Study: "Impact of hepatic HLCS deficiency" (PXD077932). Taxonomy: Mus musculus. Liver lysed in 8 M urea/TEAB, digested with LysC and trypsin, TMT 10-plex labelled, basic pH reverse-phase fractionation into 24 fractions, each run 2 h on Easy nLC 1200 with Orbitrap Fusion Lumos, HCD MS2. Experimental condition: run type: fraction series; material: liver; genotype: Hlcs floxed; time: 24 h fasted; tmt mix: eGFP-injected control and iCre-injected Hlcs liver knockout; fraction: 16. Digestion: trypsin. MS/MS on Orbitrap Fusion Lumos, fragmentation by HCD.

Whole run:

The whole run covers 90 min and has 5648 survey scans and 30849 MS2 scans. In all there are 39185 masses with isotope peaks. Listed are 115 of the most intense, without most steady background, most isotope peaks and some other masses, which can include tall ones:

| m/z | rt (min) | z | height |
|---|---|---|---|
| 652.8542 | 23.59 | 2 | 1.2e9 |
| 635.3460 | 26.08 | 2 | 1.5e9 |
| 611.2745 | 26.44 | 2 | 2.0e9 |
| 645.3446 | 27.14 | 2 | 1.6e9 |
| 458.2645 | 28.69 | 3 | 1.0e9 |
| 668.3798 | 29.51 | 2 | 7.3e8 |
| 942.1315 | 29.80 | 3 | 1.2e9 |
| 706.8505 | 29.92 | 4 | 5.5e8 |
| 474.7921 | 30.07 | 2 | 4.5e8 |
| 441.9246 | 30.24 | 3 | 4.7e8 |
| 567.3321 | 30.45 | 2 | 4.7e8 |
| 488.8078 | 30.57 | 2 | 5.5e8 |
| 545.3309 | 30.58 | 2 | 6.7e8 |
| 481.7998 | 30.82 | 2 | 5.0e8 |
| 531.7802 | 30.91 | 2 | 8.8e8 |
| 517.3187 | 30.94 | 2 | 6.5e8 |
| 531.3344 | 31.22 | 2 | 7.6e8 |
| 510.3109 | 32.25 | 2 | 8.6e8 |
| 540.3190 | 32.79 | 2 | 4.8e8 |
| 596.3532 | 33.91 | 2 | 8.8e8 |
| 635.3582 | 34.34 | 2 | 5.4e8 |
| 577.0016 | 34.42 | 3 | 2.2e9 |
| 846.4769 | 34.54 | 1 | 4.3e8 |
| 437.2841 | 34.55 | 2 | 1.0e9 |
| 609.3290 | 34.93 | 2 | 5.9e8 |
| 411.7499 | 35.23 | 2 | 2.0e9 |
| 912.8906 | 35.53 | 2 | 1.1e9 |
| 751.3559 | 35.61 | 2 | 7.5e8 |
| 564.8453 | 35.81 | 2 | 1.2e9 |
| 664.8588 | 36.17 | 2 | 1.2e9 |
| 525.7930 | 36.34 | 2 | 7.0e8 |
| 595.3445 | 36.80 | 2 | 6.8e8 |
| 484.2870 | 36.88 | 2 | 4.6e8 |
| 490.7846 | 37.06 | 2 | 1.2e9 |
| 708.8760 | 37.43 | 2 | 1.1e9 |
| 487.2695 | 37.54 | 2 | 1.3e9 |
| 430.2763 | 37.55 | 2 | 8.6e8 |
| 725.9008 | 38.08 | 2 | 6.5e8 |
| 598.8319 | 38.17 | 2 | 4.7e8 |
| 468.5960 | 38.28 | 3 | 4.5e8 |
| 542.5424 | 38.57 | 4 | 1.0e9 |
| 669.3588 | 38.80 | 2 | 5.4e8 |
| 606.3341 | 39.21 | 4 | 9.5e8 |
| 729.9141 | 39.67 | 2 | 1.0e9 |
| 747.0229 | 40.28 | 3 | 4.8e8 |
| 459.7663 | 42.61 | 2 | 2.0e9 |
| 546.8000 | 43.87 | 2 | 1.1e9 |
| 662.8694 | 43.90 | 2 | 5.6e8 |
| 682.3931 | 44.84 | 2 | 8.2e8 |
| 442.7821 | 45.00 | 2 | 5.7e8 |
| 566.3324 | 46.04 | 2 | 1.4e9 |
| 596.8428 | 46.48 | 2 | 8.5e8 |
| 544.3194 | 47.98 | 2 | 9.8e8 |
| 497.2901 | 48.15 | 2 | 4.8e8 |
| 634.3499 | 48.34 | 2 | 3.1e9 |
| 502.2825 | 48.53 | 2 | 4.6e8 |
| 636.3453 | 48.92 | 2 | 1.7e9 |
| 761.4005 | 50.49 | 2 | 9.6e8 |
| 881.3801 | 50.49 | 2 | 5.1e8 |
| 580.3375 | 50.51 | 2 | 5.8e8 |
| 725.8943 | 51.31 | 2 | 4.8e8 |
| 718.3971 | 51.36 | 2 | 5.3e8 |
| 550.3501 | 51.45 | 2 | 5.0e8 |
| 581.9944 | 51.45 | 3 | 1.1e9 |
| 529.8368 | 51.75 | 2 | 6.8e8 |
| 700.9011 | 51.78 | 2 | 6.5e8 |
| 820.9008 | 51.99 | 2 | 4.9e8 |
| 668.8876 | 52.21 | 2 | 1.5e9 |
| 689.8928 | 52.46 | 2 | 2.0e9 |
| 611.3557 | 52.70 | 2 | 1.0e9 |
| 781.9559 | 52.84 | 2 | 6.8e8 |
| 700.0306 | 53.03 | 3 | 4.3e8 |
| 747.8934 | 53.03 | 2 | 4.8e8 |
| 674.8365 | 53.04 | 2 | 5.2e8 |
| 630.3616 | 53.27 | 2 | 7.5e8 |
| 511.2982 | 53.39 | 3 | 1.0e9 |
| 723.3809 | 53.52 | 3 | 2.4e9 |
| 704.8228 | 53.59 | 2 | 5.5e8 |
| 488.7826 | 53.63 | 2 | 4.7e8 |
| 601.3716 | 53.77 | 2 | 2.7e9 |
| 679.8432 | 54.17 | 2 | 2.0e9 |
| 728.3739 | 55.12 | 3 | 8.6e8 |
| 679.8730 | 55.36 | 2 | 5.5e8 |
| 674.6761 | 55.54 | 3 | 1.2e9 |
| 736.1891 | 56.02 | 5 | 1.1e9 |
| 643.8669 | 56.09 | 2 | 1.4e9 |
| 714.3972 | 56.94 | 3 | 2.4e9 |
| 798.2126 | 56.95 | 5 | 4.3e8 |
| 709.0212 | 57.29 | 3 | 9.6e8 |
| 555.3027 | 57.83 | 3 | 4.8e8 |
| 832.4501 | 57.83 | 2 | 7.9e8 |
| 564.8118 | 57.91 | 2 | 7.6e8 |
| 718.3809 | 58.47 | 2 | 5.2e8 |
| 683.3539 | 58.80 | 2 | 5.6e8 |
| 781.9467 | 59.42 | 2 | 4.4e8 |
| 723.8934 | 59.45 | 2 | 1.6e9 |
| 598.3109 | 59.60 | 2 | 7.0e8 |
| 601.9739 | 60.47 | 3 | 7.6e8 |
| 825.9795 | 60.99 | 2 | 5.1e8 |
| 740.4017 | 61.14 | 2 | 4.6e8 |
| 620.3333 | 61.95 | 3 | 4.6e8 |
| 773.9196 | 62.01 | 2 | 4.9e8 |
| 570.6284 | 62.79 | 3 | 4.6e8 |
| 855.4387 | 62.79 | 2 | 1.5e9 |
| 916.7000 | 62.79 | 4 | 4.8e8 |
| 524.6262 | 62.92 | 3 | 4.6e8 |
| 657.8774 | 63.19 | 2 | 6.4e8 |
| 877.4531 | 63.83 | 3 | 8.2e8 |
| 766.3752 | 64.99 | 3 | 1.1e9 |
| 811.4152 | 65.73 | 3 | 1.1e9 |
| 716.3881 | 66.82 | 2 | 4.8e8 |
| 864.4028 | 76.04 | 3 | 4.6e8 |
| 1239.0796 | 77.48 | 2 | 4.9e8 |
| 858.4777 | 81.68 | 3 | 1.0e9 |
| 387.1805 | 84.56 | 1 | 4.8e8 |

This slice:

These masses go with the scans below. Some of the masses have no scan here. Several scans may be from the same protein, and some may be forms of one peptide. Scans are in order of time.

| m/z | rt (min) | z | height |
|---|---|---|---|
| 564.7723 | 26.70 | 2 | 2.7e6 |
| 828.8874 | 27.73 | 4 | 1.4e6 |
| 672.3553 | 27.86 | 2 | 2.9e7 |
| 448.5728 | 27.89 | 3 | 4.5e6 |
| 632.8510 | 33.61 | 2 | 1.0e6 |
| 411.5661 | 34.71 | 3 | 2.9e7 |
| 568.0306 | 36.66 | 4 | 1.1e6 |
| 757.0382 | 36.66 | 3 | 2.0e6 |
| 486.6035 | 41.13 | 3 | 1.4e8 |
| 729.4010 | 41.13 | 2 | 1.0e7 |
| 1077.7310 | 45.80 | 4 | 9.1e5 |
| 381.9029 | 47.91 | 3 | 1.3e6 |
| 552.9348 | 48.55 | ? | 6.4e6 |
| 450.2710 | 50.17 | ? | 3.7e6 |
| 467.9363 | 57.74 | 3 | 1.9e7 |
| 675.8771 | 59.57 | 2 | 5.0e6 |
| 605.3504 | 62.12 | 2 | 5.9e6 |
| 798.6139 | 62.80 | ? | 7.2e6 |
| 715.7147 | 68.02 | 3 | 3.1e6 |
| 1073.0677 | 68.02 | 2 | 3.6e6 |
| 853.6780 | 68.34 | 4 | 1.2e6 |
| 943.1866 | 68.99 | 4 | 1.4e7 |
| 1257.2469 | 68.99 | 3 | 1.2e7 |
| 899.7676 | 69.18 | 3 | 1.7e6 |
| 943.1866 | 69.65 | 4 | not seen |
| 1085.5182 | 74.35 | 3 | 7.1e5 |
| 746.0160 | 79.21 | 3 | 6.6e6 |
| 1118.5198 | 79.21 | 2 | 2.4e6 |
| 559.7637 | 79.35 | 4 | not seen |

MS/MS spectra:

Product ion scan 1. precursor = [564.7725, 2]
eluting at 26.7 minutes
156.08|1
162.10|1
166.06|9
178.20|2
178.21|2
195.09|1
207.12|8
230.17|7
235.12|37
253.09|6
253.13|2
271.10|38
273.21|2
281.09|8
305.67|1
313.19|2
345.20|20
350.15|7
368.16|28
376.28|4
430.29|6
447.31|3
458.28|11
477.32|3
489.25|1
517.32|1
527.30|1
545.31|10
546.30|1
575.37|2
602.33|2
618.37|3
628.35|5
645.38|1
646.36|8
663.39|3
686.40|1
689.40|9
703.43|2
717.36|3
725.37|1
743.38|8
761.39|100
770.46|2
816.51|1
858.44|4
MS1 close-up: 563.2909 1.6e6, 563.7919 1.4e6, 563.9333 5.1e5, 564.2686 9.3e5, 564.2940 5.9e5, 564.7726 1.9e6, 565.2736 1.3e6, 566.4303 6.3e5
Peak identities: 271.10 y2 +HD | 368.16 y3 +P | 345.20 b1 +(+229.16)-D | 458.28 b2 +I | 545.31 b3 +S | 646.36 b4 +T | 761.39 b5 +D | 858.44 b6 +P | 253.09 y2-H2O | 350.15 y3-H2O | 527.30 b3-H2O | 628.35 b4-H2O | 743.38 b5-H2O | 489.25 b7-H2O++ | 430.29 a2 | 517.32 a3 | 618.37 a4 | 207.12 int(PH-CO) | 235.12 int(PH) | 230.17 tag ion
Top hit: (+229.16)-DISTDPHD
Certainty: 99%

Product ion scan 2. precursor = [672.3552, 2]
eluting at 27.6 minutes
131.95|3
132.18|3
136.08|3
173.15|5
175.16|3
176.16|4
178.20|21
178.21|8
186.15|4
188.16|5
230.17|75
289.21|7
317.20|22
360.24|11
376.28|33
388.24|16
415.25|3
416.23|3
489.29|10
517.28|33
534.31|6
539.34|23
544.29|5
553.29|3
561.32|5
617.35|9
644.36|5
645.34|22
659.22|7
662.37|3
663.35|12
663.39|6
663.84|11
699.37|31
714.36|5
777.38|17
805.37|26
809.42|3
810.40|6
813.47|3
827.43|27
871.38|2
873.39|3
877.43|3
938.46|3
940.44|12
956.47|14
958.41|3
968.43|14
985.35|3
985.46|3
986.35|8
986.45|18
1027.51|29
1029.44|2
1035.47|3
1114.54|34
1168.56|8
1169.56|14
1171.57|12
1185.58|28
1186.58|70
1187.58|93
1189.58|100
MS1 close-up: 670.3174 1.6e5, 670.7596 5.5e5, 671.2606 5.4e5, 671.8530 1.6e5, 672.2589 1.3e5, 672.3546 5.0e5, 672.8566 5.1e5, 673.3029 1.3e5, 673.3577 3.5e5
Peak identities: 376.28 y1 +K(+229.16) | 539.34 y2 +Y | 699.37 y3 +C(+57.02) | 827.43 y4 +Q | 956.47 y5 +E | 1027.51 y6 +A | 317.20 b1 +(+229.16)-S | 388.24 b2 +A | 517.28 b3 +E | 645.34 b4 +Q | 805.37 b5 +C(+57.02) | 968.43 b6 +Y | 809.42 y4-H2O | 810.40 y4-NH3 | 938.46 y5-H2O | 289.21 a1 | 360.24 a2 | 489.29 a3 | 617.35 a4 | 777.38 a5 | 940.44 a6 | 663.35 precursor-H2O++ | 663.84 precursor-NH3++ | 136.08 imm Y | 230.17 tag ion
Top hit: (+229.16)-SAEQC(+57.02)YK(+229.16)
Certainty: 99%

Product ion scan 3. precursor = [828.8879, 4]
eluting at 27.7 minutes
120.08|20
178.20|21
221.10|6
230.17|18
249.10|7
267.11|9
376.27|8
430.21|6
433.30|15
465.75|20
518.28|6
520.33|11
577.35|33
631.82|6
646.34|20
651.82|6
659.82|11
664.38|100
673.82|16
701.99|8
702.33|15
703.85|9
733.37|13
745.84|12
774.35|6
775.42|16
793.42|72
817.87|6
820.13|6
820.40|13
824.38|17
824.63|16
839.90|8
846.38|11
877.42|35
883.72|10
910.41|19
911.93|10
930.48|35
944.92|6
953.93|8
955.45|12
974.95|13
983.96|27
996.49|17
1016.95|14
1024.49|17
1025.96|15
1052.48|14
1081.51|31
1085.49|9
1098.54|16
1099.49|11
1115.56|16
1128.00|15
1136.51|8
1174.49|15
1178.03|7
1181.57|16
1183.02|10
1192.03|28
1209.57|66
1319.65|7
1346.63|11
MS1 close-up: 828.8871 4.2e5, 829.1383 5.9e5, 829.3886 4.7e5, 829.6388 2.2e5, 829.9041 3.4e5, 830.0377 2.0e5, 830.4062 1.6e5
Peak identities: 376.27 y1 +K(+229.16) | 433.30 y2 +G | 520.33 y3 +S | 577.35 y4 +G | 664.38 y5 +S | 793.42 y6 +E | 930.48 y7 +H | 465.75 y7++ | 1115.56 y9 +GQ | 631.82 y10++ +F | 1319.65 y11 +G | 703.85 y12++ +S | 839.90 y15++ +GQS | 911.93 y17++ +GS | 955.45 y18++ +S | 983.96 y19++ +G | 1052.48 y20++ +H | 701.99 y20+++ | 518.28 b4 | 646.34 b5 +Q | 733.37 b6 +S | 820.40 b7 +S | 877.42 b8 +G | 1024.49 b9 +F | 1081.51 b10 +G | 1209.57 b11 +Q | 1346.63 b12 +H | 673.82 b12++ | 702.33 b13++ +G | 745.84 b14++ +S | 774.35 b15++ +G | 817.87 b16++ +S | 846.38 b17++ +G | 910.41 b18++ +Q | 953.93 b19++ +S | 1025.96 b21++ +SG | 1099.49 b22++ +F | 1128.00 b23++ +G | 1192.03 b24++ +Q | 883.72 b26+++ +HE | 775.42 y6-H2O | 1098.54 y9-NH3 | 651.82 y11-NH3++ | 974.95 y19-H2O++ | 1136.51 y22-NH3++ | 944.92 b19-H2O++ | 1016.95 b21-H2O++ | 1183.02 b24-H2O++ | 996.49 a9 | 1181.57 a11 | 824.38 precursor-H2O++++ | 824.63 precursor-NH3++++ | 249.10 int(HE-H2O) | 267.11 int(HE) | 120.08 imm F | 230.17 tag ion
Top hit: (+229.16)-SGSGQSSGFGQHGSGSGQSSGFGQHESGSGK(+229.16)
Certainty: 99%

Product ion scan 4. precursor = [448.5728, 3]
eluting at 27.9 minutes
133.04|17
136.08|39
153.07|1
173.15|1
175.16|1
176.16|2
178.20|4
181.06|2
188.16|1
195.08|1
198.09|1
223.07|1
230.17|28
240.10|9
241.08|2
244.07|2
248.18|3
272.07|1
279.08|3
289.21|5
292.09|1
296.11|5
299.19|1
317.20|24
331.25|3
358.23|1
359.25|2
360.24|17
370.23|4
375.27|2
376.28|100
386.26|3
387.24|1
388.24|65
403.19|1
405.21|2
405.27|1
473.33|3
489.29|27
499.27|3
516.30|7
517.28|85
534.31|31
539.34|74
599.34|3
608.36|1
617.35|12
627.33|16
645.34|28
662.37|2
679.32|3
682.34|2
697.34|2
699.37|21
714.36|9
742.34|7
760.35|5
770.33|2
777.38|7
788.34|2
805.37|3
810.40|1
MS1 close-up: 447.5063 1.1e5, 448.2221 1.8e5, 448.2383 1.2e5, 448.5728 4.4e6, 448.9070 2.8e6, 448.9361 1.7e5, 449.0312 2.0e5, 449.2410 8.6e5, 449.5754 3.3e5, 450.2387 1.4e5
Same neutral mass as scan 2, at another charge and at about the same time. The peaks in common include that scan's b1, b2, b3, b4, b5, y1, y2 and y3.
Peak identities: 376.28 y1 +K(+229.16) | 539.34 y2 +Y | 699.37 y3 +C(+57.02) | 317.20 b1 +(+229.16)-S | 388.24 b2 +A | 517.28 b3 +E | 645.34 b4 +Q | 805.37 b5 +C(+57.02) | 359.25 y1-NH3 | 682.34 y3-NH3 | 810.40 y4-NH3 | 370.23 b2-H2O | 499.27 b3-H2O | 627.33 b4-H2O | 788.34 b5-NH3 | 289.21 a1 | 360.24 a2 | 489.29 a3 | 617.35 a4 | 777.38 a5 | 133.04 imm C(cam) | 136.08 imm Y | 230.17 tag ion
Top hit: (+229.16)-SAEQC(+57.02)YK(+229.16)
Certainty: 99%

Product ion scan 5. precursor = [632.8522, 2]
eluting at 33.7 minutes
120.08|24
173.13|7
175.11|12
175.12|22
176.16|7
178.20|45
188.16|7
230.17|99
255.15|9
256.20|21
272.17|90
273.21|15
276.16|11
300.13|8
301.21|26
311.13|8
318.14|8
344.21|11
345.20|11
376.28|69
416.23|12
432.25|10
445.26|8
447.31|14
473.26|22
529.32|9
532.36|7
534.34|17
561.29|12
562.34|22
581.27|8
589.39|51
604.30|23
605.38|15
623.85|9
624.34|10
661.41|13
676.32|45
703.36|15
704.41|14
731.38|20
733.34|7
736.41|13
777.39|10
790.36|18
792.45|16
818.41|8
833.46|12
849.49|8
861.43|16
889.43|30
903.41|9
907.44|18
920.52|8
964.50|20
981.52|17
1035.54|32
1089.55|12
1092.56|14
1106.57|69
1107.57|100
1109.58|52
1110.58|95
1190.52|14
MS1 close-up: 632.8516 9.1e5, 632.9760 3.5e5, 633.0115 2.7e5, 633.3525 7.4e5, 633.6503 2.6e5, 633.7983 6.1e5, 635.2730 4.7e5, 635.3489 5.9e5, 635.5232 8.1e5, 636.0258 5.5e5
Peak identities: 376.28 y1 +K(+229.16) | 532.36 y3 +GV | 589.39 y4 +G | 704.41 y5 +D | 833.46 y6 +E | 964.50 y7 +M | 301.21 b1 +(+229.16)-A | 432.25 b2 +M | 561.29 b3 +E | 676.32 b4 +D | 733.34 b5 +G | 790.36 b6 +G | 889.43 b7 +V | 273.21 a1 | 861.43 a7 | 623.85 precursor-H2O++ | 624.34 precursor-NH3++ | 230.17 tag ion
Top hit: (+229.16)-AMEDGGVK(+229.16)
Certainty: 99%
Probably co-isolated: (+229.16)-DALSDSAK(+229.16), charge 2, m/z 632.86; its peaks: 416.23 b2 | 447.31 y2 | 529.32 b3 | 534.34 y3 | 731.38 b5 | 818.41 b6 | 849.49 y6 | 920.52 y7

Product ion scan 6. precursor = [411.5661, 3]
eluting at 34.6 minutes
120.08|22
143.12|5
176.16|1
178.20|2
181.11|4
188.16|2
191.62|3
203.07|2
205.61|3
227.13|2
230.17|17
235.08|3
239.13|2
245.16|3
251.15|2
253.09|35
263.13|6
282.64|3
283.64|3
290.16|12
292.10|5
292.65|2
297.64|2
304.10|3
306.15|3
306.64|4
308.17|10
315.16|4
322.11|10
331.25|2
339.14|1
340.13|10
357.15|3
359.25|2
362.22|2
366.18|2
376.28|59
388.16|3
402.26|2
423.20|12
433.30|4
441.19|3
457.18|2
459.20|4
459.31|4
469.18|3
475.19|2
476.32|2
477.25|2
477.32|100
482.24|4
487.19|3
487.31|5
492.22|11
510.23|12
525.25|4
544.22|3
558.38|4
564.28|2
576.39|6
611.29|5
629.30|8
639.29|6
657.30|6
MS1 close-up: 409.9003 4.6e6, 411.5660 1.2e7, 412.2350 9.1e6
Peak identities: 376.28 y1 +K(+229.16) | 477.32 y2 +T | 576.39 y3 +V | 308.17 b3 +GIH | 423.20 b4 +D | 510.23 b5 +S | 657.30 b6 +F | 359.25 y1-NH3 | 459.31 y2-H2O | 558.38 y3-H2O | 290.16 b3-H2O | 492.22 b5-H2O | 639.29 b6-H2O | 143.12 a2 | 482.24 a5 | 629.30 a6 | 203.07 int(DS) | 251.15 int(IH) | 253.09 int(HD) | 322.11 int(HDS-H2O) | 340.13 int(HDS) | 366.18 int(IHD) | 487.19 int(HDSF) | 120.08 imm F | 230.17 tag ion
Top hit: GIHDSFVTK(+229.16)
Certainty: 99%

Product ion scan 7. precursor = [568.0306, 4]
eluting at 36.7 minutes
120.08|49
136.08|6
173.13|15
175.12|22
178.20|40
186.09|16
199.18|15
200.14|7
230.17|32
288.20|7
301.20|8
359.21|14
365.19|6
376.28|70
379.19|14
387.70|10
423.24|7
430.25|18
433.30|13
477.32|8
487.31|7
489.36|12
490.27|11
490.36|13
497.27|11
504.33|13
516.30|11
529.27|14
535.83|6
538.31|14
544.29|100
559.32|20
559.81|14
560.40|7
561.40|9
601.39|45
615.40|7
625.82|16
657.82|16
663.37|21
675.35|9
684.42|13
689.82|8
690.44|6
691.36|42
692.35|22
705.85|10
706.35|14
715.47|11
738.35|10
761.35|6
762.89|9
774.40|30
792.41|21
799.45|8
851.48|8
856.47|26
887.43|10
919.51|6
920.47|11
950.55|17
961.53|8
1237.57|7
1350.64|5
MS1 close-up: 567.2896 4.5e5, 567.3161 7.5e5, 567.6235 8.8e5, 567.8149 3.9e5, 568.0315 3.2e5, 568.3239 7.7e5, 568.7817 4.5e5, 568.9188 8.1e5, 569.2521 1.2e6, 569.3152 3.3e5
Peak identities: 376.28 y1 +K(+229.16) | 504.33 y2 +Q | 601.39 y3 +P | 301.20 y3++ | 920.47 y6 +GDM(+15.99) | 529.27 y7++ +H | 689.82 y10++ +SSM(+15.99) | 359.21 b1 +(+229.16)-E | 430.25 b2 +A | 544.29 b3 +N | 691.36 b4 +F | 792.41 b5 +T | 761.35 b12++ | 487.31 y2-NH3 | 684.42 y4-CH4SO | 799.45 y5-CH4SO | 856.47 y6-CH4SO | 497.27 y7-CH4SO++ | 657.82 y10-CH4SO++ | 774.40 b5-H2O | 516.30 a3 | 663.37 a4 | 186.09 int(AN) | 120.08 imm F | 230.17 tag ion
Top hit: (+229.16)-EANFTVSSM(+15.99)HGDM(+15.99)PQK(+229.16)
Certainty: 99%

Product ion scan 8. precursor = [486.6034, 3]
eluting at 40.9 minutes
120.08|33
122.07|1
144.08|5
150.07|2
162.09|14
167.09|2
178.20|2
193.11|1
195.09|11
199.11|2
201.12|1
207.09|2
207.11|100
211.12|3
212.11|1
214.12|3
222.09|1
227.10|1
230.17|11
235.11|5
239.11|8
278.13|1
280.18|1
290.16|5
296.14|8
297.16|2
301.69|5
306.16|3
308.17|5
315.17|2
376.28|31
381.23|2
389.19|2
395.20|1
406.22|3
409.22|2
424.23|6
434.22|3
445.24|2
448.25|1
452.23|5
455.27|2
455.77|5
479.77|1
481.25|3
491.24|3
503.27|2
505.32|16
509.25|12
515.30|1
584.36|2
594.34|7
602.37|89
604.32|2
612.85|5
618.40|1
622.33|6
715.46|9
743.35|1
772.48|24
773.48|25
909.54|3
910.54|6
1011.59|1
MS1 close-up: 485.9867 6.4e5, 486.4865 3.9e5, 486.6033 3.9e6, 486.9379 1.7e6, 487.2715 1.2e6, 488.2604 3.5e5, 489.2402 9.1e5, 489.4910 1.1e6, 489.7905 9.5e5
Peak identities: 376.28 y1 +K(+229.16) | 505.32 y2 +E | 602.37 y3 +P | 301.69 y3++ | 715.46 y4 +L | 772.48 y5 +G | 909.54 y6 +H | 455.27 y6++ | 235.11 b2 +SF | 743.35 b8 | 584.36 y3-H2O | 207.11 a2 | 167.09 int(HG-CO) | 195.09 int(HG) | 199.11 int(PE-CO) | 201.12 int(VT) | 211.12 int(TH-CO) | 214.12 int(GGV) | 227.10 int(PE) | 239.11 int(TH) | 278.13 int(THG-H2O) | 296.14 int(THG) | 308.17 int(HGL) | 315.17 int(GGVT) | 395.20 int(GVTH) | 409.22 int(THGL) | 120.08 imm F | 230.17 tag ion
Top hit: SFGGVTHGLPEK(+229.16)
Certainty: 99%

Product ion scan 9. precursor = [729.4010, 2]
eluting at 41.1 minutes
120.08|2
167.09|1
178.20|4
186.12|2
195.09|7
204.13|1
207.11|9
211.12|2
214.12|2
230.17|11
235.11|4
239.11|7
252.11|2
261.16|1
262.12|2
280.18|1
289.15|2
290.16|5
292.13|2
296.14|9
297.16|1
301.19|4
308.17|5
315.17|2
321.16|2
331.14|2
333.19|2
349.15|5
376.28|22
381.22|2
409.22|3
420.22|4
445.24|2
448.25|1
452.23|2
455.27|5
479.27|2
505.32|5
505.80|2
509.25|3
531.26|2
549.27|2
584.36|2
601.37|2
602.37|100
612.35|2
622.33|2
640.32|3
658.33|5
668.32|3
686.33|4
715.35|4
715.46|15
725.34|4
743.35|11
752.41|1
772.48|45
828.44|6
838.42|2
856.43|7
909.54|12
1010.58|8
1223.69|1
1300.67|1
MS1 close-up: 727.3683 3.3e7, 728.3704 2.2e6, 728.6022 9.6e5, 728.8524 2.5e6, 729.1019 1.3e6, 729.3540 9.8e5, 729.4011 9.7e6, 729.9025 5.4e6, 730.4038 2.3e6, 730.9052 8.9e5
The same neutral mass as scan 8, in a different charge state and at about the same time. The peaks in common include scan 8's b8, y1, y2, y3, y4, y5, y6 and y6++.
Peak identities: 376.28 y1 +K(+229.16) | 505.32 y2 +E | 602.37 y3 +P | 715.46 y4 +L | 772.48 y5 +G | 909.54 y6 +H | 455.27 y6++ | 1010.58 y7 +T | 505.80 y7++ | 1223.69 y10 +GGV | 612.35 y10++ | 235.11 b2 +SF | 292.13 b3 +G | 349.15 b4 +G | 549.27 b6 +VT | 686.33 b7 +H | 743.35 b8 +G | 856.43 b9 +L | 584.36 y3-H2O | 331.14 b4-H2O | 531.26 b6-H2O | 668.32 b7-H2O | 725.34 b8-H2O | 838.42 b9-H2O | 207.11 a2 | 321.16 a4 | 658.33 a7 | 715.35 a8 | 828.44 a9 | 167.09 int(HG-CO) | 195.09 int(HG) | 211.12 int(TH-CO) | 214.12 int(GGV) | 239.11 int(TH) | 262.12 int(FGG) | 296.14 int(THG) | 308.17 int(HGL) | 315.17 int(GGVT) | 409.22 int(THGL) | 120.08 imm F | 230.17 tag ion
Top hit: SFGGVTHGLPEK(+229.16)
Certainty: 99%

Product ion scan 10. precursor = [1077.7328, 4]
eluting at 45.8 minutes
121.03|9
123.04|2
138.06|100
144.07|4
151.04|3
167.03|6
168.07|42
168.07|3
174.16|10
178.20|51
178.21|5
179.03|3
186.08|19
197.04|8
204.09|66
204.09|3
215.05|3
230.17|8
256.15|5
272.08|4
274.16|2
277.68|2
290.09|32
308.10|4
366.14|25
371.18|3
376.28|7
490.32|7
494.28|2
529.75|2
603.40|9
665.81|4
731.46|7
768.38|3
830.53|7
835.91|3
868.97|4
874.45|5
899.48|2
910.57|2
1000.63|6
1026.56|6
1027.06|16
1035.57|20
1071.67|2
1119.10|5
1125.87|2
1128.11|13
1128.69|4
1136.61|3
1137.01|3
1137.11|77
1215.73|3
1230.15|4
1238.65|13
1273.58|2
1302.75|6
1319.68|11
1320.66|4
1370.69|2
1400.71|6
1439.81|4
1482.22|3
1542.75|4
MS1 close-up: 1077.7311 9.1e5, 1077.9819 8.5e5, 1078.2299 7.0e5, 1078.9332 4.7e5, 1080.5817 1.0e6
Peak identities: 376.28 y1 +K(+229.16) | 490.32 y2 +N | 603.40 y3 +I | 731.46 y4 +Q | 830.53 y5 +V | 1000.63 y7 +GL | 1071.67 y8 +A | 1128.69 y9 +G | 1215.73 y10 +S | 1302.75 y11 +S | 1439.81 y12 +H | 768.38 b5 | 138.06 HexNAc fragment | 144.07 HexNAc fragment | 168.07 HexNAc-2H2O | 186.08 HexNAc-H2O | 204.09 HexNAc | 290.09 NeuGc-H2O | 308.10 NeuGc | 366.14 HexHexNAc | 1035.57 Y0++ | 1137.11 Y1++ | 1238.65 Y2++ | 1319.68 Y3++ | 1400.71 Y4++ | 230.17 tag ion
Top hit: (+229.16)-EASN(+2236.76)HSSGAGLVQINK(+229.16) as its M+1 isotope
Certainty: 90%

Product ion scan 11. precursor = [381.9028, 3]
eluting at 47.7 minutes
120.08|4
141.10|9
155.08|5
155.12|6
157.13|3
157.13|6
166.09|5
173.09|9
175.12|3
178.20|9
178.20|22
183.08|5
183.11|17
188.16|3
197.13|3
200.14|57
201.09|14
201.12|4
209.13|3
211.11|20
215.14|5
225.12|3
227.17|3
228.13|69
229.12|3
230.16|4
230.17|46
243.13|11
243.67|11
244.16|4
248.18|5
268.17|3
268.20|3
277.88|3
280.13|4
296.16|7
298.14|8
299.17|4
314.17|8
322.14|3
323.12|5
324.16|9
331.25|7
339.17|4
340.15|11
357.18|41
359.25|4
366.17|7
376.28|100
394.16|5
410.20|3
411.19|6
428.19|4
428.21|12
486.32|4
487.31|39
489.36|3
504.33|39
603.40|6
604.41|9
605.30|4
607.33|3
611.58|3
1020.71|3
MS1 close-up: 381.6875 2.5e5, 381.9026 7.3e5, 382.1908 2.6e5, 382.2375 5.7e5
Peak identities: 376.28 y1 +K(+229.16) | 504.33 y2 +Q | 603.40 y3 +V | 228.13 b2 +NL | 357.18 b3 +E | 428.21 b4 +A | 359.25 y1-NH3 | 486.32 y2-H2O | 487.31 y2-NH3 | 244.16 y2-NH3++ | 211.11 b2-NH3 | 339.17 b3-H2O | 340.15 b3-NH3 | 410.20 b4-H2O | 411.19 b4-NH3 | 200.14 a2 | 173.09 int(EA-CO) | 183.08 int(EA-H2O) | 201.09 int(EA) | 215.14 int(LE-CO) | 225.12 int(LE-H2O) | 243.13 int(LE) | 296.16 int(LEA-H2O) | 314.17 int(LEA) | 230.17 tag ion
Top hit: NLEAIVQK(+229.16)
Certainty: 99%

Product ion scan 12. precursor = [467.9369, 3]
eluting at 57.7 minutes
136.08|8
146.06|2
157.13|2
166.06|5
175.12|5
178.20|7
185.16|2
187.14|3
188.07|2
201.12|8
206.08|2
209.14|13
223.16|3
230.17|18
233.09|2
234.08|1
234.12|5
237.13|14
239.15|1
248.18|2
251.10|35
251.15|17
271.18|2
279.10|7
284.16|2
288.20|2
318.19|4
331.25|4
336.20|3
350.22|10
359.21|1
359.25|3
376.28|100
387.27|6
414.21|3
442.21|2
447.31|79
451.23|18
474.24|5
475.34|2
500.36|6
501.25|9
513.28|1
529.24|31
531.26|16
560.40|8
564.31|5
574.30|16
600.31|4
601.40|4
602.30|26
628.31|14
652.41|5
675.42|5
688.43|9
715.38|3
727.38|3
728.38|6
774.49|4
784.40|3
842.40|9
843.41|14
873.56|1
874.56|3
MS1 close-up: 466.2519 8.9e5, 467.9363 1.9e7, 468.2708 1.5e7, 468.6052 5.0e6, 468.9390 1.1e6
Peak identities: 376.28 y1 +K(+229.16) | 447.31 y2 +A | 560.40 y3 +L | 675.42 y4 +D | 774.49 y5 +V | 873.56 y6 +V | 279.10 b2 +DY | 529.24 b4 +IH | 628.31 b5 +V | 727.38 b6 +V | 842.40 b7 +D | 359.25 y1-NH3 | 251.10 a2 | 501.25 a4 | 600.31 a5 | 209.14 int(HV-CO) | 223.16 int(IH-CO) | 237.13 int(HV) | 251.15 int(IH) | 336.20 int(HVV) | 350.22 int(IHV) | 414.21 int(YIH) | 451.23 int(HVVD) | 513.28 int(YIHV) | 136.08 imm Y | 230.17 tag ion
Top hit: DYIHVVDLAK(+229.16)
Certainty: 99%

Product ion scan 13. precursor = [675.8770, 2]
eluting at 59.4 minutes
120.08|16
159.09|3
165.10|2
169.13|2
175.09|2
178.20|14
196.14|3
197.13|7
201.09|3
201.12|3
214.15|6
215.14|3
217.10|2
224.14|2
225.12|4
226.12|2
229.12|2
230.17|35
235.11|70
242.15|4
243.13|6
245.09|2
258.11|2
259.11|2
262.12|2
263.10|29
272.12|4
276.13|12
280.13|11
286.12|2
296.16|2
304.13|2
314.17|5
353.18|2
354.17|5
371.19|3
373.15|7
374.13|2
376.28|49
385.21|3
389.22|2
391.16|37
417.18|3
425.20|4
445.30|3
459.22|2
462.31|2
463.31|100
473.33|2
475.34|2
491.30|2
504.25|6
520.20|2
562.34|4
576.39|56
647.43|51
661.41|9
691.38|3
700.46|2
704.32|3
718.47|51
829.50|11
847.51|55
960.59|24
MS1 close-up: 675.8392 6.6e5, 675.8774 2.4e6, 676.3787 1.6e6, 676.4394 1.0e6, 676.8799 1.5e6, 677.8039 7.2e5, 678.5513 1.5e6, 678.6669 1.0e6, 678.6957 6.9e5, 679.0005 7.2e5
Peak identities: 376.28 y1 +K(+229.16) | 463.31 y2 +S | 576.39 y3 +I | 647.43 y4 +A | 718.47 y5 +A | 847.51 y6 +E | 960.59 y7 +I | 263.10 b2 +DF | 391.16 b3 +Q | 504.25 b4 +I | 704.32 b6 +EA | 445.30 y2-H2O | 700.46 y5-H2O | 829.50 y6-H2O | 245.09 b2-H2O | 373.15 b3-H2O | 374.13 b3-NH3 | 235.11 a2 | 201.09 int(EA) | 201.12 int(IS) | 214.15 int(QI-CO) | 215.14 int(IE-CO) | 225.12 int(IE-H2O) | 242.15 int(QI) | 243.13 int(IE) | 272.12 int(EAA) | 276.13 int(FQ) | 296.16 int(IEA-H2O) | 314.17 int(IEA) | 353.18 int(QIE-H2O) | 371.19 int(QIE) | 385.21 int(IEAA) | 389.22 int(FQI) | 120.08 imm F | 230.17 tag ion
Top hit: DFQIEAAISK(+229.16)
Certainty: 99%

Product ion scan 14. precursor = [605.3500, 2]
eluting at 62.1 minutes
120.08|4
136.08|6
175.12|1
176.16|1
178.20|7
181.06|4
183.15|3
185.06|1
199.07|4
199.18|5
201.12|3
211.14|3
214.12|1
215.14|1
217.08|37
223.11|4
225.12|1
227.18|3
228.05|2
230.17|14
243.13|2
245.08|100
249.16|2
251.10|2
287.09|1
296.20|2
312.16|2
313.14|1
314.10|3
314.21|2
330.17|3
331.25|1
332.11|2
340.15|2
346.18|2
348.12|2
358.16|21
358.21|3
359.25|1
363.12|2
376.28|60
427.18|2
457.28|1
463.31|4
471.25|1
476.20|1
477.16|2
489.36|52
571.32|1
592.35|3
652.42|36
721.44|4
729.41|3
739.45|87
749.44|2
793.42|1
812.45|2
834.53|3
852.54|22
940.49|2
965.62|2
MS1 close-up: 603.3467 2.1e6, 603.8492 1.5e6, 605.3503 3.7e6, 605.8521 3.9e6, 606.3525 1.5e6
Peak identities: 376.28 y1 +K(+229.16) | 489.36 y2 +I | 652.42 y3 +Y | 739.45 y4 +S | 852.54 y5 +L | 965.62 y6 +L | 245.08 b2 +DE | 358.16 b3 +L | 471.25 b4 +L | 359.25 y1-NH3 | 721.44 y4-H2O | 834.53 y5-H2O | 340.15 b3-H2O | 217.08 a2 | 330.17 a3 | 199.18 int(LL-CO) | 201.12 int(LS) | 215.14 int(EL-CO) | 223.11 int(SY-CO) | 225.12 int(EL-H2O) | 227.18 int(LL) | 243.13 int(EL) | 251.10 int(SY) | 296.20 int(LLS-H2O) | 314.21 int(LLS) | 136.08 imm Y | 230.17 tag ion
Top hit: DELLSYIK(+229.16)
Certainty: 99%

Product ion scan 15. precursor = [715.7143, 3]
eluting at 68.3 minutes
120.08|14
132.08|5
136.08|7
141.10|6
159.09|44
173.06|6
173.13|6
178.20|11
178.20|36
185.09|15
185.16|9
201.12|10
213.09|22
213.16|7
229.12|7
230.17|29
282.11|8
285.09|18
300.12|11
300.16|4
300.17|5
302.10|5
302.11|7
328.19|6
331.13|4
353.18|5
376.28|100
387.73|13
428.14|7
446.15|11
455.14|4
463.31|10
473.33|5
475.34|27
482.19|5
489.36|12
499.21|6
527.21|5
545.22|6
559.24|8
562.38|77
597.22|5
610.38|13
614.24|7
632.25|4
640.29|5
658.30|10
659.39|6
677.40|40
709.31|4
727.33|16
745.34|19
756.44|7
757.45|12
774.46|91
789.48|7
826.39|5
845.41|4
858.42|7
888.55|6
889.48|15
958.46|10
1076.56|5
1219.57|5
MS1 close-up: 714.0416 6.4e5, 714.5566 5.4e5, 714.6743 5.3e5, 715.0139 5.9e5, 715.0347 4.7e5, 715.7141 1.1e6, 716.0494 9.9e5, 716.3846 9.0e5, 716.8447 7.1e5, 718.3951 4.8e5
Peak identities: 376.28 y1 +K(+229.16) | 475.34 y2 +V | 562.38 y3 +S | 677.40 y4 +D | 774.46 y5 +P | 387.73 y5++ | 889.48 y6 +D | 201.12 b2 +IS | 745.34 b8 | 858.42 b9 +L | 659.39 y4-H2O | 756.44 y5-H2O | 727.33 b8-H2O | 173.13 a2 | 185.09 int(DP-CO) | 185.16 int(LV-CO) | 213.09 int(DP) | 213.16 int(LV) | 229.12 int(DL) | 282.11 int(PDS-H2O) | 300.12 int(PDS) | 300.16 int(ADL) | 300.17 int(IW) | 302.10 int(DAD) | 302.11 int(WD) | 328.19 int(DLV) | 331.13 int(GSDA) | 159.09 imm W | 230.17 tag ion
Top hit: ISVGSDADLVIWDPDSVK(+229.16)
Certainty: 99%

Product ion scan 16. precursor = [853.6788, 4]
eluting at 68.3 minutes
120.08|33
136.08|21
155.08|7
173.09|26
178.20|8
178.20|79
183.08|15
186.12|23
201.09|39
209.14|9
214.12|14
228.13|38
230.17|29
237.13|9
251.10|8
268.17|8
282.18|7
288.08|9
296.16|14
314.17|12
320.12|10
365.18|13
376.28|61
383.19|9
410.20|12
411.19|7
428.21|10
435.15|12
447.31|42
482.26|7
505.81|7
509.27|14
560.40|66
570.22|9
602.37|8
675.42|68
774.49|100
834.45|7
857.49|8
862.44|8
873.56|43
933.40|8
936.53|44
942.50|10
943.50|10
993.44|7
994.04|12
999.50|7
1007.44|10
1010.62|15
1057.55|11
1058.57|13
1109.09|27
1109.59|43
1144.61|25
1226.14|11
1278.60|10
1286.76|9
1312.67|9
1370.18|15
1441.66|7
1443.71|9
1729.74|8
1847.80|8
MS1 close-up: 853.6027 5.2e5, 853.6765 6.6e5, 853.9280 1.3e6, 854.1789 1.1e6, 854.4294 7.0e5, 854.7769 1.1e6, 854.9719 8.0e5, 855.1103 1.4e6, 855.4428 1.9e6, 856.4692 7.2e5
Relative to scan 12, this peptide measures about 2009.90 Da heavier. Recurring here: that scan's y1, y2, y3, y4, y5 and y6.
Peak identities: 376.28 y1 +K(+229.16) | 447.31 y2 +A | 560.40 y3 +L | 675.42 y4 +D | 774.49 y5 +V | 873.56 y6 +V | 1010.62 y7 +H | 505.81 y7++ | 1286.76 y9 +YI | 857.49 y13++ | 936.53 y15++ +GT | 994.04 y16++ +D | 1058.57 y17++ +E | 1109.09 y18++ +T | 1144.61 y19++ +A | 1226.14 y20++ +Y | 201.09 b2 +EA | 314.17 b3 +L | 428.21 b4 +N | 183.08 b2-H2O | 296.16 b3-H2O | 410.20 b4-H2O | 411.19 b4-NH3 | 509.27 b5-H2O | 173.09 a2 | 186.12 int(NV-CO) | 209.14 int(HV-CO) | 214.12 int(NV) | 228.13 int(LN) | 237.13 int(HV) | 288.08 int(GDD) | 320.12 int(FGD) | 435.15 int(FGDD) | 120.08 imm F | 136.08 imm Y | 230.17 tag ion | 1109.59 y18++ 13C
Top hit: EALNVFGDDYATEDGTGVRDYIHVVDLAK(+229.16)
Certainty: 99%

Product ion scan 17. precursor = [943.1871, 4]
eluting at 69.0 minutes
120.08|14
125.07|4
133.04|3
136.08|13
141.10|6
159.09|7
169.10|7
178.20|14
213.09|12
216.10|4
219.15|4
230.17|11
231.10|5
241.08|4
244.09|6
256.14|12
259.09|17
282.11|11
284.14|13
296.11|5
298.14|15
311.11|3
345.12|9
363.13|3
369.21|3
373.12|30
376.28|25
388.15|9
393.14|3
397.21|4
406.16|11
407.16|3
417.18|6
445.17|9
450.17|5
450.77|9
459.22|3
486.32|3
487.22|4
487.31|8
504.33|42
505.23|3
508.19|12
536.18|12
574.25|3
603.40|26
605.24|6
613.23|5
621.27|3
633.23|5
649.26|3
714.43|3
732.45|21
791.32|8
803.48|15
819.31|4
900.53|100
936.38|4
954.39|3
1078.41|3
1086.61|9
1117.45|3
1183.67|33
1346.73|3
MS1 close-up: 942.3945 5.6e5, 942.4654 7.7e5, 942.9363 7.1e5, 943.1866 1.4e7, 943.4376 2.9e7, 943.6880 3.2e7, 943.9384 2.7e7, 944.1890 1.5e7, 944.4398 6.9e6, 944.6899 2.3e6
Peak identities: 376.28 y1 +K(+229.16) | 504.33 y2 +Q | 603.40 y3 +V | 732.45 y4 +E | 803.48 y5 +A | 900.53 y6 +P | 450.77 y6++ | 1086.61 y7 +W | 1183.67 y8 +P | 1346.73 y9 +Y | 259.09 b2 +EE | 406.16 b3 +F | 505.23 b4 +V | 954.39 b8 | 1117.45 b9 +Y | 486.32 y2-H2O | 487.31 y2-NH3 | 714.43 y4-H2O | 241.08 b2-H2O | 388.15 b3-H2O | 487.22 b4-H2O | 574.25 b5-H2O | 936.38 b8-H2O | 231.10 a2 | 141.10 int(PA-CO) | 169.10 int(PA) | 213.09 int(PD) | 216.10 int(SQ) | 244.09 int(DQ) | 256.14 int(PW-CO) | 284.14 int(PW) | 298.14 int(PAE) | 311.11 int(M(+15.99)Y) | 345.12 int(SQM(+15.99)-H2O) | 363.13 int(SQM(+15.99)) | 373.12 int(PDC(+57.02)) | 393.14 int(NYD) | 397.21 int(PAEV) | 407.16 int(YDQ) | 450.17 int(SSQM(+15.99)) | 536.18 int(PDC(+57.02)Y) | 633.23 int(PDC(+57.02)YP) | 819.31 int(PDC(+57.02)YPW) | 120.08 imm F | 133.04 imm C(cam) | 136.08 imm Y | 159.09 imm W | 230.17 tag ion
Top hit: EEFVSSQM(+15.99)YSTNYDQILPDC(+57.02)YPWPAEVQK(+229.16)
Certainty: 99%

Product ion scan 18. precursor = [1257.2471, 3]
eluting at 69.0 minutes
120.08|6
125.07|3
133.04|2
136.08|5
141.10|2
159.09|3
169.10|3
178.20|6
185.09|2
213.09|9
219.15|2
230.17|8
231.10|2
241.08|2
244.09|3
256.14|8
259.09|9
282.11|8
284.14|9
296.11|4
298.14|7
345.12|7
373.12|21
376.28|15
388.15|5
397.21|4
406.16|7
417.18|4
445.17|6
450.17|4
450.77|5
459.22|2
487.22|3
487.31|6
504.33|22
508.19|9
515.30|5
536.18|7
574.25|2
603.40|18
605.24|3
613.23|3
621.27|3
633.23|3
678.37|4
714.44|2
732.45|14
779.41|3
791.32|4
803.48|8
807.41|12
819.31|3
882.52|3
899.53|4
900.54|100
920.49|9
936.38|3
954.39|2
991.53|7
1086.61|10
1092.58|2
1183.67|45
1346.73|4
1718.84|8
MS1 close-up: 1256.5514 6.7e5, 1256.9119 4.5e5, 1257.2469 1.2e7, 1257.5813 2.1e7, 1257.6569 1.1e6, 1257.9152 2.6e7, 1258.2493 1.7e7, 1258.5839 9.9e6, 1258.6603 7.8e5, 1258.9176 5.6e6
Same neutral mass as scan 17, at another charge and at about the same time. The peaks in common include that scan's y3, y4, y5, y6, y6++, y7, y8 and y9.
Peak identities: 376.28 y1 +K(+229.16) | 504.33 y2 +Q | 603.40 y3 +V | 732.45 y4 +E | 803.48 y5 +A | 900.54 y6 +P | 450.77 y6++ | 1086.61 y7 +W | 1183.67 y8 +P | 1346.73 y9 +Y | 1718.84 y12 +PDC(+57.02) | 259.09 b2 +EE | 406.16 b3 +F | 954.39 b8 | 487.31 y2-NH3 | 714.44 y4-H2O | 882.52 y6-H2O | 241.08 b2-H2O | 388.15 b3-H2O | 487.22 b4-H2O | 574.25 b5-H2O | 936.38 b8-H2O | 231.10 a2 | 141.10 int(PA-CO) | 169.10 int(PA) | 185.09 int(PD-CO) | 213.09 int(PD) | 244.09 int(DQ) | 256.14 int(PW-CO) | 284.14 int(PW) | 298.14 int(PAE) | 373.12 int(PDC(+57.02)) | 397.21 int(PAEV) | 450.17 int(SSQM(+15.99)) | 536.18 int(PDC(+57.02)Y) | 633.23 int(PDC(+57.02)YP) | 819.31 int(PDC(+57.02)YPW) | 120.08 imm F | 133.04 imm C(cam) | 136.08 imm Y | 159.09 imm W | 230.17 tag ion
Top hit: EEFVSSQM(+15.99)YSTNYDQILPDC(+57.02)YPWPAEVQK(+229.16)
Certainty: 90%

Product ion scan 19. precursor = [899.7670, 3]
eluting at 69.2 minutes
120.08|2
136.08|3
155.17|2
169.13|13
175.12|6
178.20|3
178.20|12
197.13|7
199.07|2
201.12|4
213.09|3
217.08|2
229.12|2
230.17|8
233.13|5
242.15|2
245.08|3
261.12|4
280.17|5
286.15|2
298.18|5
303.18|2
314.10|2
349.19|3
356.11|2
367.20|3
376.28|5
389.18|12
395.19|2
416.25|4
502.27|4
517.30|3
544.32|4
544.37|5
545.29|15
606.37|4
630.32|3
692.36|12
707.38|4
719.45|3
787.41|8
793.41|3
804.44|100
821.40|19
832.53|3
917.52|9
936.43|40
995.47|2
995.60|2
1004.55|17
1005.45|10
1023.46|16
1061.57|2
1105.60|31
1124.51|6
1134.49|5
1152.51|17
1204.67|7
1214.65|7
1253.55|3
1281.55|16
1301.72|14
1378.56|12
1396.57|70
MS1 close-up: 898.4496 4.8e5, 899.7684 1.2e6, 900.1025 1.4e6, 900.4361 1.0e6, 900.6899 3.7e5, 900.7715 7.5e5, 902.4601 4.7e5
Peak identities: 175.12 y1 +R | 303.18 y2 +Q | 544.32 y4 +QL | 707.38 y5 +Y | 804.44 y6 +P | 917.52 y7 +I | 1004.55 y8 +S | 1105.60 y9 +T | 1204.67 y10 +V | 1301.72 y11 +P | 416.25 b1 +(+229.16)-W | 545.29 b2 +E | 692.36 b3 +F | 821.40 b4 +E | 936.43 b5 +D | 1023.46 b6 +S | 1152.51 b7 +E | 1281.55 b8 +E | 1396.57 b9 +D | 286.15 y2-NH3 | 787.41 y6-NH3 | 1005.45 b6-H2O | 1134.49 b7-H2O | 1378.56 b9-H2O | 517.30 a2 | 793.41 a4 | 995.47 a6 | 1124.51 a7 | 1253.55 a8 | 169.13 int(PV-CO) | 197.13 int(PV) | 199.07 int(SE-H2O) | 201.12 int(VT) | 213.09 int(DP) | 217.08 int(SE) | 233.13 int(PY-CO) | 242.15 int(QL) | 245.08 int(ED) | 261.12 int(PY) | 280.17 int(PVT-H2O) | 298.18 int(PVT) | 389.18 int(PYQ) | 502.27 int(IPYQ) | 630.32 int(PYQLQ) | 120.08 imm F | 136.08 imm Y | 230.17 tag ion
Top hit: (+229.16)-WEFEDSEEDPVTSIPYQLQR
Certainty: 99%

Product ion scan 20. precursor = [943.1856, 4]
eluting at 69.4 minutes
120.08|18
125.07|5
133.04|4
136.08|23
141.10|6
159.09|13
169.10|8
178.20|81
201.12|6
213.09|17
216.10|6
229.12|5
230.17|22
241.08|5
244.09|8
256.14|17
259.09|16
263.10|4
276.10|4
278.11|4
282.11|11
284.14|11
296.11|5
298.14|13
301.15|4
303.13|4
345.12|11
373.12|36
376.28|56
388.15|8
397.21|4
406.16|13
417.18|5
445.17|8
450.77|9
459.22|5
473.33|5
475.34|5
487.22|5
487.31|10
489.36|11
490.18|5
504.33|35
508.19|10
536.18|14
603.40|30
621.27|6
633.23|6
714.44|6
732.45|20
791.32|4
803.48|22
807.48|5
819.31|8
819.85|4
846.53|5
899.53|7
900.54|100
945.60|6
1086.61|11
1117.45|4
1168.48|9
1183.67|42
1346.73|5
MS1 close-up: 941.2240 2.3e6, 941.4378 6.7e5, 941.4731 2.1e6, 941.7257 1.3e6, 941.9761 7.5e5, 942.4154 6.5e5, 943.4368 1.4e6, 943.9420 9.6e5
Same precursor as scan 17 and at about the same time. Recurring here: that scan's y3, y4, y5, y6, y6++, y7, y8 and y9.
Peak identities: 376.28 y1 +K(+229.16) | 504.33 y2 +Q | 603.40 y3 +V | 732.45 y4 +E | 803.48 y5 +A | 900.54 y6 +P | 450.77 y6++ | 1086.61 y7 +W | 1183.67 y8 +P | 1346.73 y9 +Y | 259.09 b2 +EE | 406.16 b3 +F | 1117.45 b9 | 487.31 y2-NH3 | 714.44 y4-H2O | 241.08 b2-H2O | 388.15 b3-H2O | 487.22 b4-H2O | 141.10 int(PA-CO) | 169.10 int(PA) | 201.12 int(EV-CO) | 213.09 int(PD) | 216.10 int(SQ) | 229.12 int(EV) | 244.09 int(DQ) | 256.14 int(PW-CO) | 276.10 int(QM(+15.99)) | 278.11 int(NY) | 284.14 int(PW) | 298.14 int(PAE) | 303.13 int(SSQ) | 373.12 int(PDC(+57.02)) | 397.21 int(PAEV) | 536.18 int(PDC(+57.02)Y) | 633.23 int(PDC(+57.02)YP) | 819.31 int(PDC(+57.02)YPW) | 120.08 imm F | 133.04 imm C(cam) | 136.08 imm Y | 159.09 imm W | 230.17 tag ion
Top hit: EEFVSSQM(+15.99)YSTNYDQILPDC(+57.02)YPWPAEVQK(+229.16)
Certainty: 90%

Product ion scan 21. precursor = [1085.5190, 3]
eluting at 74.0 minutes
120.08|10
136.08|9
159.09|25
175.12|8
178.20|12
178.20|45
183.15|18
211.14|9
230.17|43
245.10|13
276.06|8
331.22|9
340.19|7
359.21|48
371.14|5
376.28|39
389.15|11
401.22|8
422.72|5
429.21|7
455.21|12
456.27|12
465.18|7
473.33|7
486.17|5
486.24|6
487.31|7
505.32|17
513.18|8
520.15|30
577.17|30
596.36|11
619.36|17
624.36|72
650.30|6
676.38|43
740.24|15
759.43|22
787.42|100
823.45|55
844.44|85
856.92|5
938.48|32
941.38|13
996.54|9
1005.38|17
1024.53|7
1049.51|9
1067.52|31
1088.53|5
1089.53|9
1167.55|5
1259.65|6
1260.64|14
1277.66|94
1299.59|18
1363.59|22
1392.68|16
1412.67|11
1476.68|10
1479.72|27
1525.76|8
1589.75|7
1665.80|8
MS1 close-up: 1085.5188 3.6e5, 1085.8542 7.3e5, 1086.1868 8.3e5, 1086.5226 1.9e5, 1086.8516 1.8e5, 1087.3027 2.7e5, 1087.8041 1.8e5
Peak identities: 376.28 y1 +K(+229.16) | 505.32 y2 +E | 619.36 y3 +N | 676.38 y4 +G | 823.45 y5 +F | 938.48 y6 +D | 1067.52 y7 +E | 1277.66 y9 +PL | 1392.68 y10 +D | 1479.72 y11 +S | 1665.80 y12 +W | 359.21 b1 +(+229.16)-E | 456.27 b2 +P | 624.36 b4 +PA | 787.42 b5 +Y | 844.44 b6 +G | 1088.53 b8 +PM(+15.99) | 1363.59 b10 +C(+57.02)D | 1476.68 b11 +I | 1589.75 b12 +L | 487.31 y2-H2O | 1049.51 y7-H2O | 1259.65 y9-H2O | 1260.64 y9-NH3 | 1024.53 b8-CH4SO | 1299.59 b10-CH4SO | 1412.67 b11-CH4SO | 1525.76 b12-CH4SO | 331.22 a1 | 596.36 a4 | 759.43 a5 | 183.15 int(PL-CO) | 211.14 int(PL) | 245.10 int(PM(+15.99)) | 276.06 int(C(+57.02)D) | 340.19 int(PLE) | 389.15 int(C(+57.02)DI) | 429.21 int(PPAY) | 455.21 int(DPLE) | 465.18 int(YGPM(+15.99)) | 486.24 int(PPAYG) | 520.15 int(PM(+15.99)C(+57.02)D) | 120.08 imm F | 136.08 imm Y | 159.09 imm W | 230.17 tag ion
Top hit: (+229.16)-EPPAYGPM(+15.99)C(+57.02)DILWSDPLEDFGNEK(+229.16)
Certainty: 99%

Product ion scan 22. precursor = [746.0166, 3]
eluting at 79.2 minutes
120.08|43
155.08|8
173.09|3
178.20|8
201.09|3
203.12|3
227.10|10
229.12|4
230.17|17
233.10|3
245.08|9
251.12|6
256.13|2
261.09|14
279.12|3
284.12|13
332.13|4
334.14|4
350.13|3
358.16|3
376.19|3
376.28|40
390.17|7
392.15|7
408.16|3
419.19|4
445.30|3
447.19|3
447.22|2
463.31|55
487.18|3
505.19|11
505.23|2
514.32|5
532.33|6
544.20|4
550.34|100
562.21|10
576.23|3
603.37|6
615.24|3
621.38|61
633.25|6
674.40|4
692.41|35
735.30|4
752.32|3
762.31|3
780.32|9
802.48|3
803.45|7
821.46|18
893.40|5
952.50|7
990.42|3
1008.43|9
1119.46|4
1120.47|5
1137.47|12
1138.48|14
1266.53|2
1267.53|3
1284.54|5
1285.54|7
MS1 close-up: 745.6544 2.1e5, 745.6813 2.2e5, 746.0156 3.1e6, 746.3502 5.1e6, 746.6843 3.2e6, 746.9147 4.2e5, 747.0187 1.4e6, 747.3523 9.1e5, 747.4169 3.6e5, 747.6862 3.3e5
Peak identities: 376.28 y1 +K(+229.16) | 463.31 y2 +S | 550.34 y3 +S | 621.38 y4 +A | 692.41 y5 +A | 821.46 y6 +E | 952.50 y7 +M | 155.08 b2 +GP | 284.12 b3 +E | 447.19 b4 +Y | 562.21 b5 +D | 633.25 b6 +A | 780.32 b7 +F | 893.40 b8 +L | 1008.43 b9 +D | 1137.47 b10 +E | 1284.54 b11 +F | 445.30 y2-H2O | 532.33 y3-H2O | 603.37 y4-H2O | 674.40 y5-H2O | 803.45 y6-H2O | 544.20 b5-H2O | 615.24 b6-H2O | 762.31 b7-H2O | 990.42 b9-H2O | 1119.46 b10-H2O | 1266.53 b11-H2O | 256.13 a3 | 419.19 a4 | 752.32 a7 | 173.09 int(EA-CO) | 201.09 int(EA) | 227.10 int(PE) | 229.12 int(LD) | 233.10 int(ME-CO) | 245.08 int(DE) | 251.12 int(FM-CO) | 261.09 int(ME) | 279.12 int(FM) | 332.13 int(MEA) | 334.14 int(DAF) | 350.13 int(YDA) | 358.16 int(LDE) | 376.19 int(FLD) | 390.17 int(PEY) | 392.15 int(DEF) | 408.16 int(EFM) | 447.22 int(DAFL) | 505.19 int(PEYD) | 505.23 int(FLDE) | 576.23 int(PEYDA) | 120.08 imm F | 230.17 tag ion | 1120.47 b10-H2O 13C | 1138.48 b10 13C | 1267.53 b11-H2O 13C | 1285.54 b11 13C
Top hit: GPEYDAFLDEFMEAASSK(+229.16)
Certainty: 99%

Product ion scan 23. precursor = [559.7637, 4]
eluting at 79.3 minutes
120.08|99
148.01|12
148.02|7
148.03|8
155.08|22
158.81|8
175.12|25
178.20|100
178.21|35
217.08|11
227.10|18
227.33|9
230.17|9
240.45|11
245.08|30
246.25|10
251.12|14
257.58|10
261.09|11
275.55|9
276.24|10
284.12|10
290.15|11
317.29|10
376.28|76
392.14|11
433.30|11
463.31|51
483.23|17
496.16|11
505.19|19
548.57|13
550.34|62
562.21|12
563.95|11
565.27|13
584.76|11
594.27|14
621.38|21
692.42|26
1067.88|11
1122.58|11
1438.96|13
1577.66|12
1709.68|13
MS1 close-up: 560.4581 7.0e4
Same neutral mass as scan 22, at another charge and at about the same time. The peaks in common include that scan's b2, b3, b5, y1, y2, y3, y4 and y5.
Peak identities: 376.28 y1 +K(+229.16) | 463.31 y2 +S | 550.34 y3 +S | 621.38 y4 +A | 692.42 y5 +A | 155.08 b2 +GP | 284.12 b3 +E | 562.21 b5 +YD | 217.08 int(DE-CO) | 227.10 int(PE) | 245.08 int(DE) | 261.09 int(ME) | 392.14 int(DEF) | 505.19 int(PEYD) | 120.08 imm F | 230.17 tag ion
Top hit: GPEYDAFLDEFMEAASSK(+229.16)
Certainty: 90%

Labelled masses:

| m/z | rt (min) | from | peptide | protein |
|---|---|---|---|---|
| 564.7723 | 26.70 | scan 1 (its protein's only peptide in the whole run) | (+229.16)-DISTDPHD | Tmem141 (rests on one peptide) |
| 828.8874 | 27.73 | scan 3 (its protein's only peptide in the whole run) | (+229.16)-SGSGQSSGFGQHGSGSGQSSGFGQHESGSGK(+229.16) | FLG2 of Homo sapiens, a contaminant (rests on one peptide) |
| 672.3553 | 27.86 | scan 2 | (+229.16)-SAEQC(+57.02)YK(+229.16) | Me1 |
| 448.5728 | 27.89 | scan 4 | (+229.16)-SAEQC(+57.02)YK(+229.16) | Me1 |
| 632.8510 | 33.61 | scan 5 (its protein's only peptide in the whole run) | (+229.16)-AMEDGGVK(+229.16) | Ccz1 (rests on one peptide) |
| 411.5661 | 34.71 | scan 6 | GIHDSFVTK(+229.16) | Aldh5a1 |
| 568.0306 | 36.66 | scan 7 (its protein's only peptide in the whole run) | (+229.16)-EANFTVSSM(+15.99)HGDM(+15.99)PQK(+229.16) | Eif4a3 (rests on one peptide) |
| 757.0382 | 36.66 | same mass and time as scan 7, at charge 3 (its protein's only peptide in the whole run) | (+229.16)-EANFTVSSM(+15.99)HGDM(+15.99)PQK(+229.16) | Eif4a3 (rests on one peptide) |
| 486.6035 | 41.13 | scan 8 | SFGGVTHGLPEK(+229.16) | Acadvl |
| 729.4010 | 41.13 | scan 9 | SFGGVTHGLPEK(+229.16) | Acadvl |
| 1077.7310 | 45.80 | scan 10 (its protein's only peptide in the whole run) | (+229.16)-EASN(+2236.76)HSSGAGLVQINK(+229.16) as its M+1 isotope | M6pr (rests on one peptide) |
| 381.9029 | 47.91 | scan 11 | NLEAIVQK(+229.16) | Me1 |
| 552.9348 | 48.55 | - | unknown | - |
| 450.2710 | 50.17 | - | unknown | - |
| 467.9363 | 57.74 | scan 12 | DYIHVVDLAK(+229.16) | Gale |
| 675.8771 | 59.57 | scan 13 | DFQIEAAISK(+229.16) | Acadvl |
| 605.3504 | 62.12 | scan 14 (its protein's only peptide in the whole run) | DELLSYIK(+229.16) | Trnt1 (rests on one peptide) |
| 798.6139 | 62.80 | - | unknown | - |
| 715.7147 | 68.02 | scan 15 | ISVGSDADLVIWDPDSVK(+229.16) | Dpysl2 |
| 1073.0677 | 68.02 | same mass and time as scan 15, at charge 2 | ISVGSDADLVIWDPDSVK(+229.16) | Dpysl2 |
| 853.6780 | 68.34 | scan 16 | EALNVFGDDYATEDGTGVRDYIHVVDLAK(+229.16) | Gale |
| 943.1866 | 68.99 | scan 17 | EEFVSSQM(+15.99)YSTNYDQILPDC(+57.02)YPWPAEVQK(+229.16) | Me1 |
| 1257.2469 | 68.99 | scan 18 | EEFVSSQM(+15.99)YSTNYDQILPDC(+57.02)YPWPAEVQK(+229.16) | Me1 |
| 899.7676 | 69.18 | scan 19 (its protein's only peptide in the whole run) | (+229.16)-WEFEDSEEDPVTSIPYQLQR | Usp47 (rests on one peptide) |
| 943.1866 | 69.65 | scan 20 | EEFVSSQM(+15.99)YSTNYDQILPDC(+57.02)YPWPAEVQK(+229.16) | Me1 |
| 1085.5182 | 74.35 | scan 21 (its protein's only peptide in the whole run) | (+229.16)-EPPAYGPM(+15.99)C(+57.02)DILWSDPLEDFGNEK(+229.16) | Ppp3ca (rests on one peptide) |
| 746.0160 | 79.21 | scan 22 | GPEYDAFLDEFMEAASSK(+229.16) | Me1 |
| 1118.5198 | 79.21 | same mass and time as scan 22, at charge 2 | GPEYDAFLDEFMEAASSK(+229.16) | Me1 |
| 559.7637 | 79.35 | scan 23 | GPEYDAFLDEFMEAASSK(+229.16) | Me1 |

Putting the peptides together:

- Scans 2, 4, 11, 17, 18, 20, 22 and 23: 4 peptides of NADP-dependent malic enzyme (Me1, P06801). These scans cover residues 218-235, 363-370, 416-422 and 537-565 of its 572 residues.
- Scans 8, 9 and 13: 2 peptides of Very long-chain specific acyl-CoA dehydrogenase, mitochondrial (Acadvl, P50544). These scans cover residues 288-299 and 411-420 of its 656 residues.
- Scans 12 and 16: 2 peptides of UDP-glucose 4-epimerase (Gale, Q8R059). These scans cover residues 220-248 of its 347 residues.